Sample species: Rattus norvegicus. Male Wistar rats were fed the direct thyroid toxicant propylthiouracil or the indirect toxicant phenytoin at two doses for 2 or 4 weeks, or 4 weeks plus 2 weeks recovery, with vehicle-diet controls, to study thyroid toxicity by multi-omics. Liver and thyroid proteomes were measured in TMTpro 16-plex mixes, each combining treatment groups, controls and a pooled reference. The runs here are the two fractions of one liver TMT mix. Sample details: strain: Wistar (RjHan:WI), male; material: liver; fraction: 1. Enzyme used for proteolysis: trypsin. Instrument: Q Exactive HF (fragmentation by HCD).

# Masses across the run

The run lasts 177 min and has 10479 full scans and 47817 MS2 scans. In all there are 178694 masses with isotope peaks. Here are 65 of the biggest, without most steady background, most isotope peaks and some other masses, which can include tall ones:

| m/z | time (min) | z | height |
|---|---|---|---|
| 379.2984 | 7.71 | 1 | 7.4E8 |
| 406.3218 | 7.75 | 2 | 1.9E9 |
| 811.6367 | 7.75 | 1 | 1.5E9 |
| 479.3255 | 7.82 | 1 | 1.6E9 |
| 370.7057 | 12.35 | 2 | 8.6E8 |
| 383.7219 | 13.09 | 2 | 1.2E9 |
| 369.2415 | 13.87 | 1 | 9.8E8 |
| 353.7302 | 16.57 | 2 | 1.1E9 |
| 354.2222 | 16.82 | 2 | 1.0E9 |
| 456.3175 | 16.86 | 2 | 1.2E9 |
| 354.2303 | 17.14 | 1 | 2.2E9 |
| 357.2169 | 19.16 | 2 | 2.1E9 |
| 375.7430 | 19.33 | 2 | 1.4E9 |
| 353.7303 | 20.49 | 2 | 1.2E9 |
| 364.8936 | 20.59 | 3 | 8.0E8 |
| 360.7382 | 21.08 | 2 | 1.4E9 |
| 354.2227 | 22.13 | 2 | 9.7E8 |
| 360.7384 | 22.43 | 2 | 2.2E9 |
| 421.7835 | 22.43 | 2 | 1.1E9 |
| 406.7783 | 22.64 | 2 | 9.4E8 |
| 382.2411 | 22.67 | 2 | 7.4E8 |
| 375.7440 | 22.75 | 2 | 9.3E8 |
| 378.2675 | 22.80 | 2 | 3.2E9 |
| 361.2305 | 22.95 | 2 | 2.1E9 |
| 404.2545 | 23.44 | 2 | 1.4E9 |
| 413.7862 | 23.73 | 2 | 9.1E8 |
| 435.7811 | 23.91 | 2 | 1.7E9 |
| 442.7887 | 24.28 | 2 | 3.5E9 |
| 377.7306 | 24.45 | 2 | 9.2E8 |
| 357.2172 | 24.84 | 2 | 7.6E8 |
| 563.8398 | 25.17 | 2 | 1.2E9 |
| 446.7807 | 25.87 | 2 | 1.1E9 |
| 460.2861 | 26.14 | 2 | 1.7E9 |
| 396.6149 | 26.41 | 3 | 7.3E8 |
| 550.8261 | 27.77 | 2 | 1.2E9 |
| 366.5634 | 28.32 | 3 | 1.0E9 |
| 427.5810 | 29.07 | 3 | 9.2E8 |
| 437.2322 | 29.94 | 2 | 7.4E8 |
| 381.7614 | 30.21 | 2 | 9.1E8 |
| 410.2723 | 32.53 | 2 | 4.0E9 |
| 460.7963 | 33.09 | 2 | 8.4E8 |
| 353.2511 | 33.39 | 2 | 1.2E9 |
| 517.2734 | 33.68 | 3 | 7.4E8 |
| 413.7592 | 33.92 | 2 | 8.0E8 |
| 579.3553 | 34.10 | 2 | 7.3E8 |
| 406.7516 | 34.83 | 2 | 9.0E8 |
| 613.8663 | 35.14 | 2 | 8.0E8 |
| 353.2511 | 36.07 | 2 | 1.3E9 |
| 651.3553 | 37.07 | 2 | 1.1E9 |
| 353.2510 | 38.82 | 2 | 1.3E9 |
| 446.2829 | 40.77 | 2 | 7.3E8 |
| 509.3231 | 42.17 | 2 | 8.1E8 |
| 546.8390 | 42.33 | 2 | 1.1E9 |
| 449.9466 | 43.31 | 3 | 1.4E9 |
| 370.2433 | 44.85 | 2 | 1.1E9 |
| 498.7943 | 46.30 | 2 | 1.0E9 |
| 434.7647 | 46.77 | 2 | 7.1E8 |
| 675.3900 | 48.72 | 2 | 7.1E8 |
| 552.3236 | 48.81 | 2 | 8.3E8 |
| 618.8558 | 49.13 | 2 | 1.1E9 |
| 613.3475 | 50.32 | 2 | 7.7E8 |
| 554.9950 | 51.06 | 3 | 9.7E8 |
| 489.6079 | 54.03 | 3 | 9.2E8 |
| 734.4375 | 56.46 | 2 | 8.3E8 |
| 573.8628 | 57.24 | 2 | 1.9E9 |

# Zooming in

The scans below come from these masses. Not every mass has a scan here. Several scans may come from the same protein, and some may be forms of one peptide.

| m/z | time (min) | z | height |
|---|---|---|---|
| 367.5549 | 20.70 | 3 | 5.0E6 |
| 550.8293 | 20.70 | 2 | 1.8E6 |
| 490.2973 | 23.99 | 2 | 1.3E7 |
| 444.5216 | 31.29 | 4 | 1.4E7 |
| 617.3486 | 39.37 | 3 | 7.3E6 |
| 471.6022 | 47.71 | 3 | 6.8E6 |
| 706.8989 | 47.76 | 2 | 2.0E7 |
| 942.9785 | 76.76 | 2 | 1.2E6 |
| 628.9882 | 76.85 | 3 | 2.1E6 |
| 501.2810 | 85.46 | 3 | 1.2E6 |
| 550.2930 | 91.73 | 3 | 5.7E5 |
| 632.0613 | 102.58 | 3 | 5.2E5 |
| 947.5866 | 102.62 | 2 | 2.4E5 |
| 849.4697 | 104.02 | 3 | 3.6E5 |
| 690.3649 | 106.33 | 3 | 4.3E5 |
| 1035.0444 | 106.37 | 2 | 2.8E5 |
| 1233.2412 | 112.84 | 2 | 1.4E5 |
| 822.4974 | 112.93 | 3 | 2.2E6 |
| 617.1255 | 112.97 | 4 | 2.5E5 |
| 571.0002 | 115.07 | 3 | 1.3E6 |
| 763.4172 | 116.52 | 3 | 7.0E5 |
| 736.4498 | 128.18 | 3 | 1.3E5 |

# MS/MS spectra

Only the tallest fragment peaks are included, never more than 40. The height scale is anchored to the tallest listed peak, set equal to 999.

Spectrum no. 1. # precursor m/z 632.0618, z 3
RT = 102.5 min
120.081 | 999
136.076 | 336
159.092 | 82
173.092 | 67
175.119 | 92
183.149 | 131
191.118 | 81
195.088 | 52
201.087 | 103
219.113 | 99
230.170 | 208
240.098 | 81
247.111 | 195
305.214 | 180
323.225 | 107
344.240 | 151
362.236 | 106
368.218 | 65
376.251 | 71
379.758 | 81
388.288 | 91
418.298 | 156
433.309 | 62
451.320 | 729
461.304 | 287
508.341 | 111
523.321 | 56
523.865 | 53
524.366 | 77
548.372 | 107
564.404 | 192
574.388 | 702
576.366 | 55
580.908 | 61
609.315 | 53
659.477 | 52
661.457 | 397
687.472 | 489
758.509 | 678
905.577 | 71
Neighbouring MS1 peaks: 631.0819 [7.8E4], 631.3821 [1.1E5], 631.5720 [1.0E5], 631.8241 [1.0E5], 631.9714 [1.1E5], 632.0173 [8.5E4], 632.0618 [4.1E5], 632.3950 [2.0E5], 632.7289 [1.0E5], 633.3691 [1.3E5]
Labelled peaks: y1 +K(+304.21) = 451.320; y2 +I = 564.404; y3 +P = 661.457; b1 +(+304.21)-G = 362.236; b2 +V = 461.304; b3 +L = 574.388; b4 +L = 687.472; b5 +A = 758.509; b6 +F = 905.577; a2 = 433.309; a4 = 659.477; internal-AE-CO = 173.092; internal-AF-CO = 191.118; internal-AE = 201.087; internal-AF = 219.113; imm. F = 120.081; whole tag = 305.214
Potential peptides: {"(+304.21)-GVLLAFAEQPIK(+304.21)": 0.99}
Source protein: FGGY carbohydrate kinase domain-containing protein (Fggy, F1LSP9)

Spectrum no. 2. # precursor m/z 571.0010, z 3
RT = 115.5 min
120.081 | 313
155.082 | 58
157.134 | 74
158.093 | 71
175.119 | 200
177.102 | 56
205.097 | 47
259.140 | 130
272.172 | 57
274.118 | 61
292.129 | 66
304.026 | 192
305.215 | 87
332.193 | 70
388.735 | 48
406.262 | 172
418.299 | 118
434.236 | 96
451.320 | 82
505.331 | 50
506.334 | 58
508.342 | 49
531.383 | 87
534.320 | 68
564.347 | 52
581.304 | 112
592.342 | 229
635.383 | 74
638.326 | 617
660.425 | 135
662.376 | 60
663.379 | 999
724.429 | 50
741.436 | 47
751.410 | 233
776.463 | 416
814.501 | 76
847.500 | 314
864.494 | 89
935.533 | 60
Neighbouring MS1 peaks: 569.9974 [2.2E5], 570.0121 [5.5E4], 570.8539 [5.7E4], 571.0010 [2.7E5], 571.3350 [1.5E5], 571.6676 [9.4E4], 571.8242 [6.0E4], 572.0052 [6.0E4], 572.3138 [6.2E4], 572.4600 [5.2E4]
Labelled peaks: y1 +R = 175.119; y4 +SAT = 434.236; y5 +F = 581.304; y6 +G = 638.326; y7 +L = 751.410; y8 +L = 864.494; y9 +A = 935.533; b1 +(+304.21)-T = 406.262; b2 +W = 592.342; b3 +A = 663.379; b4 +L = 776.463; b5 +A = 847.500; y1-NH3 = 158.093; y2-NH3 = 259.140; a2 = 564.347; a3 = 635.383; internal-GF-CO = 177.102; internal-GF = 205.097; internal-GFS-H2O = 274.118; internal-GFS = 292.129; imm. F = 120.081; whole tag = 305.215
Potential peptides: {"(+304.21)-TWALALLGFSATR": 0.99}
Source protein: RCG20363, isoform CRA_a (Mtarc1, A6JGP5)

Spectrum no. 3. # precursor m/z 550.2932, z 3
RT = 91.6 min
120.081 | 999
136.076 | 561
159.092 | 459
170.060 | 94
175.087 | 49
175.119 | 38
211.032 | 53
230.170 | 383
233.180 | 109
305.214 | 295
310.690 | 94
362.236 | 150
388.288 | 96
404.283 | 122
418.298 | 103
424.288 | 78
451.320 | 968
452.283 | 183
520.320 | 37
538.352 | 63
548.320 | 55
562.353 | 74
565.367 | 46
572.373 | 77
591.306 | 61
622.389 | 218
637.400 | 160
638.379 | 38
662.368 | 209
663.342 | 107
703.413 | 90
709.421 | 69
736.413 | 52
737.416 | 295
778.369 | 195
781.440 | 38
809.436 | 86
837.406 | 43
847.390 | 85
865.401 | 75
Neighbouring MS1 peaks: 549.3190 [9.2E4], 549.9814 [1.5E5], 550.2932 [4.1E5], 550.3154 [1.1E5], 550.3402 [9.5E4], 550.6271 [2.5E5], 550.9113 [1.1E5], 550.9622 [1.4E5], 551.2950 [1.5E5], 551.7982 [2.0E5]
Labelled peaks: y1 +K(+304.21) = 451.320; y2 +W = 637.400; b1 +(+304.21)-G = 362.236; b2 +W = 548.320; b3 +D = 663.342; b4 +D = 778.369; b5 +S = 865.401; y2-NH3(2+) = 310.690; b5-H2O = 847.390; a2 = 520.320; a5 = 837.406; imm. F = 120.081; imm. W = 159.092; whole tag = 305.214
Potential peptides: {"(+304.21)-GWDDSFWK(+304.21)": 0.99}
Source protein: FGGY carbohydrate kinase domain-containing protein (Fggy, F1LSP9)

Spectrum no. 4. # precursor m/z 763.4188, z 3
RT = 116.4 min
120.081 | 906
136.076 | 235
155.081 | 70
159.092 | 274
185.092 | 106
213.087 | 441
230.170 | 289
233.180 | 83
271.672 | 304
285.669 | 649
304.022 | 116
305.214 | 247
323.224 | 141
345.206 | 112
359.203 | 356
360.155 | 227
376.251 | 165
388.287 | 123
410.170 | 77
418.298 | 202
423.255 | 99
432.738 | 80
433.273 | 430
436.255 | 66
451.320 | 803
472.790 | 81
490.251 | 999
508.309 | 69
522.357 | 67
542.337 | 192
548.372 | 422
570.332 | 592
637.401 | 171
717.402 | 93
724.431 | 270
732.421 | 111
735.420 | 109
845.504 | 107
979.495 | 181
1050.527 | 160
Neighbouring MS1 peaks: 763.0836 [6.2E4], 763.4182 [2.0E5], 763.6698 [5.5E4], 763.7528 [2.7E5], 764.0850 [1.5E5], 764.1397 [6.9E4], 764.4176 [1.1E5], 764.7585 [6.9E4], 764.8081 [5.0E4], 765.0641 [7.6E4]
Labelled peaks: y1 +K(+304.21) = 451.320; y2 +W = 637.401; y3 +S = 724.431; b1 +(+304.21)-A = 376.251; b2 +G = 433.273; b3 +H = 570.332; b3(2+) = 285.669; b4 +F = 717.402; b4(2+) = 359.203; b5(2+) +F = 432.738; b6 +D = 979.495; b6(2+) = 490.251; a3 = 542.337; internal-PD-CO = 185.092; internal-PD = 213.087; internal-PDF = 360.155; internal-FFD = 410.170; imm. F = 120.081; imm. W = 159.092; whole tag = 305.214
Potential peptides: {"(+304.21)-AGHFFDLPDFLSWK(+304.21)": 0.99}
Source protein: FGGY carbohydrate kinase domain-containing protein (Fggy, F1LSP9)

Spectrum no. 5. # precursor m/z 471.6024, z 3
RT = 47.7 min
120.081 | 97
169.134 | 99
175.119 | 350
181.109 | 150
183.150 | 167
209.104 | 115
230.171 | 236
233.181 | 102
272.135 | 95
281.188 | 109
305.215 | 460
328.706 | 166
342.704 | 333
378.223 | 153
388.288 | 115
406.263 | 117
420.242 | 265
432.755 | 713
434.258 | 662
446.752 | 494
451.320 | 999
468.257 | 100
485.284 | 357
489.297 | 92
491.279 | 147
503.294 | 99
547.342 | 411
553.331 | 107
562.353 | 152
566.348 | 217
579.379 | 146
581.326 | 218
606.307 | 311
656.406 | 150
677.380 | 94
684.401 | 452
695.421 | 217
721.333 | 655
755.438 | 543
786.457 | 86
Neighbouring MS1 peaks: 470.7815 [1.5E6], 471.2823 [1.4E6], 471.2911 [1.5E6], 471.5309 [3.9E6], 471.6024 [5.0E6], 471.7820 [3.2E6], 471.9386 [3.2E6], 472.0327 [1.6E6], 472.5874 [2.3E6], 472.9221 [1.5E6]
Labelled peaks: y1 +K(+304.21) = 451.320; y2 +Q = 579.379; b1 +(+304.21)-D = 420.242; b2 +A = 491.279; b3 +D = 606.307; b4 +D = 721.333; y2-NH3 = 562.353; whole tag = 305.215
Potential peptides: {"(+304.21)-DADDLQK(+304.21)": 0.90, "(+304.21)-EFHPLPVNR": 0.05}
More than one sequence is compatible with the scan.
Source protein: Apolipoprotein E (Apoe, P02650)

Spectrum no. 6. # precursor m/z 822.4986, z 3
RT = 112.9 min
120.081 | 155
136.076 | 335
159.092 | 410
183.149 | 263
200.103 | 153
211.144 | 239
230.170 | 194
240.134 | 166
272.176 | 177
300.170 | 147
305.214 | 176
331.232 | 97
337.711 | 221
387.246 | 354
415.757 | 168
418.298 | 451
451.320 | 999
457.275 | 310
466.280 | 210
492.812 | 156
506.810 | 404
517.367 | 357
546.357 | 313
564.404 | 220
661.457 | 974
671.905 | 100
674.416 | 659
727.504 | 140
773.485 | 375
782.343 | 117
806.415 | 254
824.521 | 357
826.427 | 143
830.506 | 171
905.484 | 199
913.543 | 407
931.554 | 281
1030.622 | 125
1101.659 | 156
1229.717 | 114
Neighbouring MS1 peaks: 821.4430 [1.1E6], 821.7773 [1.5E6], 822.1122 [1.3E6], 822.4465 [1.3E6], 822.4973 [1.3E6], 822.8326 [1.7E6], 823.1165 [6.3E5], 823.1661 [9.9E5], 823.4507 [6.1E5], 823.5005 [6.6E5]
Labelled peaks: y1 +K(+304.21) = 451.320; y2 +I = 564.404; y3 +P = 661.457; y3(2+) = 331.232; y4 +Y = 824.521; b1 +(+304.21)-L = 418.298; b2 +Q = 546.357; b3 +Q = 674.416; b4 +V = 773.485; b5 +G = 830.506; b6 +T = 931.554; b7 +V = 1030.622; b8 +A = 1101.659; b9 +Q = 1229.717; b6-H2O = 913.543; internal-PI-CO = 183.149; internal-AQ = 200.103; internal-PI = 211.144; internal-LW-CO = 272.176; internal-LW = 300.170; imm. Y = 136.076; imm. W = 159.092; whole tag = 305.214
Potential peptides: {"(+304.21)-LQQVGTVAQLWIYPIK(+304.21)": 0.99}
Source protein: RCG20363, isoform CRA_a (Mtarc1, A6JGP5)

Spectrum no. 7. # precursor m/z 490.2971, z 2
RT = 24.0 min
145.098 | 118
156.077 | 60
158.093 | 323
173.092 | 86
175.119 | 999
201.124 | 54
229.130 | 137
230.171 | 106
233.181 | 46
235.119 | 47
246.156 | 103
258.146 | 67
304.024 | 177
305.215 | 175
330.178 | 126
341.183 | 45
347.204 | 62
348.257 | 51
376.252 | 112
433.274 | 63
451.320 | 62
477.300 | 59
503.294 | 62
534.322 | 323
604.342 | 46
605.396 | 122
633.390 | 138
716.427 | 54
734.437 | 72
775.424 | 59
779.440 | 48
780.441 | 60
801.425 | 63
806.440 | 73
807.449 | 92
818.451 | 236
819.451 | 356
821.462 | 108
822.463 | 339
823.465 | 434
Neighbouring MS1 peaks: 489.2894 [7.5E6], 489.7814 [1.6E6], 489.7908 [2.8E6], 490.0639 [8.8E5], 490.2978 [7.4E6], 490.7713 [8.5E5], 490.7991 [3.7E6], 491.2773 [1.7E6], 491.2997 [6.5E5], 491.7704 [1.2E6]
Labelled peaks: y1 +R = 175.119; y2 +A = 246.156; y3 +T = 347.204; y5 +GV = 503.294; y6 +T = 604.342; b1 +(+304.21)-A = 376.252; b2 +T = 477.300; b3 +G = 534.322; b4 +V = 633.390; b5 +T = 734.437; y1-NH3 = 158.093; y2-NH3 = 229.130; y3-NH3 = 330.178; b5-H2O = 716.427; a1 = 348.257; a4 = 605.396; internal-TA-CO = 145.098; internal-TA = 173.092; internal-VT = 201.124; internal-TGV = 258.146; whole tag = 305.215
Potential peptides: {"(+304.21)-ATGVTAR": 0.98}
Source protein: FGGY carbohydrate kinase domain-containing protein (Fggy, F1LSP9)

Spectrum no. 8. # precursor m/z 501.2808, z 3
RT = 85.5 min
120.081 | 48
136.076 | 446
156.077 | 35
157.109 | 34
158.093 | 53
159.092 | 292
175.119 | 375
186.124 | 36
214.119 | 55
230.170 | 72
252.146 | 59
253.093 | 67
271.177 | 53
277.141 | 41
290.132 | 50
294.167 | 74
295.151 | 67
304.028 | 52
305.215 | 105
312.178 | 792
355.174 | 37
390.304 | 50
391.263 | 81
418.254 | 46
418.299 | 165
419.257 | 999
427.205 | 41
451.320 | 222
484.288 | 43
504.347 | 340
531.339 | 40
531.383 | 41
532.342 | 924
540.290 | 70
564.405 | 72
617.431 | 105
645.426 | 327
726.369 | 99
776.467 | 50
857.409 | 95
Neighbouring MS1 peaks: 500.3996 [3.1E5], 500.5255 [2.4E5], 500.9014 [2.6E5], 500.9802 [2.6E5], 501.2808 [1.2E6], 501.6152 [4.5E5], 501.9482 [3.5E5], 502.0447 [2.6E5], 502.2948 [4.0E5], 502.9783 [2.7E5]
Labelled peaks: y1 +R = 175.119; y2 +H = 312.178; y3 +D = 427.205; y4 +L = 540.290; y5 +W = 726.369; y6 +M = 857.409; b1 +(+304.21)-N = 419.257; b2 +I = 532.342; b3 +I = 645.426; b4 +M = 776.467; y1-H2O = 157.109; y1-NH3 = 158.093; y2-H2O = 294.167; y2-NH3 = 295.151; y5-NH3(2+) = 355.174; a1 = 391.263; a2 = 504.347; a3 = 617.431; internal-DH = 253.093; imm. W = 159.092; whole tag = 305.215
Potential peptides: {"(+304.21)-NIIMWLDHR": 0.99}
Source protein: FGGY carbohydrate kinase domain-containing protein (Fggy, F1LSP9)

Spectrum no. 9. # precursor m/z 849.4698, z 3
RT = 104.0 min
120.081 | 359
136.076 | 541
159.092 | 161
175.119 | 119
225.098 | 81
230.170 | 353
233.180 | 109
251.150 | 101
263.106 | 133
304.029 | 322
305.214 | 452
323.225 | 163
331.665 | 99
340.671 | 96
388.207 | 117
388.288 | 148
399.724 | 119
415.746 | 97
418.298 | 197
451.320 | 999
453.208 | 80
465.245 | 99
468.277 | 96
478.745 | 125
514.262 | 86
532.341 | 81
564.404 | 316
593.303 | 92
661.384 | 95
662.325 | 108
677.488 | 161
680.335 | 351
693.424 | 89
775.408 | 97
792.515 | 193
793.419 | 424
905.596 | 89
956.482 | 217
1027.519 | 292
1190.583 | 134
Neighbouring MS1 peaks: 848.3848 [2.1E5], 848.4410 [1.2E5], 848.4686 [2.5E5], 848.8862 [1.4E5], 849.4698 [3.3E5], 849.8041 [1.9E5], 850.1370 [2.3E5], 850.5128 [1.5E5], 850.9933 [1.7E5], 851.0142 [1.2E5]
Labelled peaks: y1 +K(+304.21) = 451.320; y2 +I = 564.404; y3 +L = 677.488; y4 +D = 792.515; y5 +L = 905.596; b1 +(+304.21)-C(+57.02) = 465.245; b2 +Q = 593.303; b3 +S = 680.335; b4 +I = 793.419; b5 +Y = 956.482; b6 +A = 1027.519; b7 +Y = 1190.583; b3-H2O = 662.325; b4-H2O = 775.408; internal-SH = 225.098; internal-HL = 251.150; internal-SHLD = 453.208; imm. Y = 136.076; whole tag = 305.214
Potential peptides: {"(+304.21)-C(+57.02)QSIYAYLNSHLDLIK(+304.21)": 0.99}
Source protein: FGGY carbohydrate kinase domain-containing protein (Fggy, F1LSP9)

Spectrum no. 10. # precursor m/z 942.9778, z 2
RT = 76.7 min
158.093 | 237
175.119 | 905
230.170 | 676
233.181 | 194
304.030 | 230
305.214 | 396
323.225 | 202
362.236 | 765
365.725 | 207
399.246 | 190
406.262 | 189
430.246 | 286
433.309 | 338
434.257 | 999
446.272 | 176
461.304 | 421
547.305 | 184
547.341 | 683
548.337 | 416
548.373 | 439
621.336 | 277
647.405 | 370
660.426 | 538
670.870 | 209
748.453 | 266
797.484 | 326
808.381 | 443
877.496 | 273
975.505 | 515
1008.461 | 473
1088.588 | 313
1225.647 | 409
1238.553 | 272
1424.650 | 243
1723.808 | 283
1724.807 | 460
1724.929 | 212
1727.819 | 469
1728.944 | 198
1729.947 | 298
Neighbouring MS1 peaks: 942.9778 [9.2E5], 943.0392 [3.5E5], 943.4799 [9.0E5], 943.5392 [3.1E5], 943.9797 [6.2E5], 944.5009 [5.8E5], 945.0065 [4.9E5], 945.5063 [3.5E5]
Labelled peaks: y1 +R = 175.119; y5 = 547.305; y7 +C(+57.02)T = 808.381; y9 +AE = 1008.461; y11 +TE = 1238.553; y13 +SV = 1424.650; b1 +(+304.21)-G = 362.236; b2 +V = 461.304; b3 +S = 548.337; b4 +V = 647.405; b5 +T = 748.453; b6 +E = 877.496; y1-NH3 = 158.093; a2 = 433.309; whole tag = 305.214
Potential peptides: {"(+304.21)-GVSVTEAEC(+57.02)TAMGLR": 0.99}
Source protein: RCG20363, isoform CRA_a (Mtarc1, A6JGP5)
Probably mixed in: (+304.21)-ELLHLGC(+57.02)NVVIASR (2+, m/z 943.04): y4 = 446.272; b2 = 547.341; b3 = 660.426; b4 = 797.484; y9 = 975.505; y10 = 1088.588; y11 = 1225.647

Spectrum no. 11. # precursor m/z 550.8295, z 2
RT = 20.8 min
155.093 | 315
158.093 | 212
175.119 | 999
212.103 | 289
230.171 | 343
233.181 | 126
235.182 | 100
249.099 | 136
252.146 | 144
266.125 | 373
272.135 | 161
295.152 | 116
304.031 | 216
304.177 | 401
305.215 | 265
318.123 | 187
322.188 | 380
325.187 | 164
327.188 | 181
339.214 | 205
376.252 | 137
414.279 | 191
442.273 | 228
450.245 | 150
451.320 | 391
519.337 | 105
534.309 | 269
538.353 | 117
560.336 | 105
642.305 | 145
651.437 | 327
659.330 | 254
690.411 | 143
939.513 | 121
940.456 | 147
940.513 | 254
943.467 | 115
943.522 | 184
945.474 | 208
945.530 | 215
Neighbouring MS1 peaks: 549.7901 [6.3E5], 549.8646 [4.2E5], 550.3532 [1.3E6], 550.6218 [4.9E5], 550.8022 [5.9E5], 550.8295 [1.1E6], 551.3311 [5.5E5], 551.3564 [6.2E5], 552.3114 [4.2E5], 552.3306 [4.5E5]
Labelled peaks: y1 +R = 175.119; b1 +(+304.21)-A = 376.252; b4 +VSQ = 690.411; y1-NH3 = 158.093; y2-NH3 = 295.152; whole tag = 305.215
Potential peptides: {"(+304.21)-AVSQVHR": 0.95}
Source protein: FGGY carbohydrate kinase domain-containing protein (Fggy, F1LSP9)

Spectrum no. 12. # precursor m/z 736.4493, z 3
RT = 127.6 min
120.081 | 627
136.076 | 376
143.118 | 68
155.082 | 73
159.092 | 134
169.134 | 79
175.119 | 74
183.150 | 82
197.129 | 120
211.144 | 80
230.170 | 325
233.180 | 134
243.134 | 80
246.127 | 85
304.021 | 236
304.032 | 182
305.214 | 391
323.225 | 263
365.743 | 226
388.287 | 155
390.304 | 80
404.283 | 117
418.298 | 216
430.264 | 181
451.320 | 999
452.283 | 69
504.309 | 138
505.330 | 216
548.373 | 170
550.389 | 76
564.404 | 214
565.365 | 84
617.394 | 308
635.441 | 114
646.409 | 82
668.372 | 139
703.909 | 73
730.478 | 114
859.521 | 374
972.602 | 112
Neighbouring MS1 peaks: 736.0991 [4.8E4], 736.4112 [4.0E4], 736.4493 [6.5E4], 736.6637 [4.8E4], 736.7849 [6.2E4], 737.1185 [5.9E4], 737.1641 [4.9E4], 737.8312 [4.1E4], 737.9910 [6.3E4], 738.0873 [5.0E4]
Labelled peaks: y1 +K(+304.21) = 451.320; y2 +L = 564.404; y3 +A = 635.441; b2 +(+304.21)-AQ = 504.309; b3 +I = 617.394; b4 +I = 730.478; b5 +E = 859.521; b6 +L = 972.602; whole tag = 305.214
Potential peptides: {"(+304.21)-AQIIELLC(+57.02)IVDALK(+304.21)": 0.99}
Source protein: CD2-associated protein (Cd2ap, F1LRS8)

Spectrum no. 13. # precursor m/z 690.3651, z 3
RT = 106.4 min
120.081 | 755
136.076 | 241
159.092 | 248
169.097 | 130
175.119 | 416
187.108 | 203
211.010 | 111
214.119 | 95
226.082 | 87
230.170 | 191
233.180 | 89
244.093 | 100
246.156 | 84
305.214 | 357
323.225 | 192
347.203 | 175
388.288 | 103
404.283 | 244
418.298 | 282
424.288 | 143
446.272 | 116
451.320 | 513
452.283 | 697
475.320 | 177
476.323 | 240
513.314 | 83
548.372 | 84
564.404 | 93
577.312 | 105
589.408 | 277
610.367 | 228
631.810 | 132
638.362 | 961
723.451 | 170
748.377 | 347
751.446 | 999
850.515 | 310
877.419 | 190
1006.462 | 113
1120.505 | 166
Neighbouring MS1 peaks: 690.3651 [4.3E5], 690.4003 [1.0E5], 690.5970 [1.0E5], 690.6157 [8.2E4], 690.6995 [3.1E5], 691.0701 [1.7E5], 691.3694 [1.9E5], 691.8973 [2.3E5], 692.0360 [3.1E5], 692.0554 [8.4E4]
Labelled peaks: y1 +R = 175.119; y2 +A = 246.156; y3 +T = 347.203; y4 +V = 446.272; y5 +M = 577.312; y7 +GN = 748.377; y8 +E = 877.419; y9 +E = 1006.462; y10 +N = 1120.505; b1 +(+304.21)-F = 452.283; b2 +W = 638.362; b3 +L = 751.446; b4 +V = 850.515; a1 = 424.288; a2 = 610.367; a3 = 723.451; internal-VN = 214.119; internal-NE-H2O = 226.082; internal-NE = 244.093; imm. F = 120.081; imm. W = 159.092; whole tag = 305.214
Potential peptides: {"(+304.21)-FWLVVNEEGNMVTAR": 0.99}
Source protein: RCG20363, isoform CRA_a (Mtarc1, A6JGP5)

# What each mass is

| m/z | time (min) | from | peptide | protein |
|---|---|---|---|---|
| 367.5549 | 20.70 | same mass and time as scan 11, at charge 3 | (+304.21)-AVSQVHR | Fggy |
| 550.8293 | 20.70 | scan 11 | (+304.21)-AVSQVHR | Fggy |
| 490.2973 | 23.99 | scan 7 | (+304.21)-ATGVTAR | Fggy |
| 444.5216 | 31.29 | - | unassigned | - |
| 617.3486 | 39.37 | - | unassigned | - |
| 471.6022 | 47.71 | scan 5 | (+304.21)-DADDLQK(+304.21) | Apoe |
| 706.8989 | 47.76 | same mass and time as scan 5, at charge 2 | (+304.21)-DADDLQK(+304.21) | Apoe |
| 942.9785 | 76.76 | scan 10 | (+304.21)-GVSVTEAEC(+57.02)TAMGLR | Mtarc1 |
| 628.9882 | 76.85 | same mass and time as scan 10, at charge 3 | (+304.21)-GVSVTEAEC(+57.02)TAMGLR | Mtarc1 |
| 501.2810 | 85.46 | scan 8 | (+304.21)-NIIMWLDHR | Fggy |
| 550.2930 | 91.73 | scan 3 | (+304.21)-GWDDSFWK(+304.21) | Fggy |
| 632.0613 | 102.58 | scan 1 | (+304.21)-GVLLAFAEQPIK(+304.21) | Fggy |
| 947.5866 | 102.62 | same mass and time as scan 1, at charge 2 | (+304.21)-GVLLAFAEQPIK(+304.21) | Fggy |
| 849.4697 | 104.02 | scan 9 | (+304.21)-C(+57.02)QSIYAYLNSHLDLIK(+304.21) | Fggy |
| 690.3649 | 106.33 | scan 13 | (+304.21)-FWLVVNEEGNMVTAR | Mtarc1 |
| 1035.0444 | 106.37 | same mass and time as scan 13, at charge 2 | (+304.21)-FWLVVNEEGNMVTAR | Mtarc1 |
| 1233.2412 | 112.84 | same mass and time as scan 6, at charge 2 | (+304.21)-LQQVGTVAQLWIYPIK(+304.21) | Mtarc1 |
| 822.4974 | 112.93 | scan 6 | (+304.21)-LQQVGTVAQLWIYPIK(+304.21) | Mtarc1 |
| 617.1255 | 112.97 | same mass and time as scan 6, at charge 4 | (+304.21)-LQQVGTVAQLWIYPIK(+304.21) | Mtarc1 |
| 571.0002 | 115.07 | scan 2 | (+304.21)-TWALALLGFSATR | Mtarc1 |
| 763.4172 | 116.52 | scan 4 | (+304.21)-AGHFFDLPDFLSWK(+304.21) | Fggy |
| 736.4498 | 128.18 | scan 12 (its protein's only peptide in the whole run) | (+304.21)-AQIIELLC(+57.02)IVDALK(+304.21) | Cd2ap (rests on one peptide) |

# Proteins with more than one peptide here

- Scans 1, 3, 4, 7, 8, 9 and 11: 7 peptides of FGGY carbohydrate kinase domain-containing protein (Fggy, F1LSP9). These scans cover residues 62-73, 141-156, 196-216, 232-239 and 390-405 of its 582 residues.
- Scans 2, 6, 10 and 13: 4 peptides of RCG20363, isoform CRA_a (Mtarc1, A6JGP5). These scans cover residues 5-17, 55-70, 74-88 and 96-110 of its 339 residues.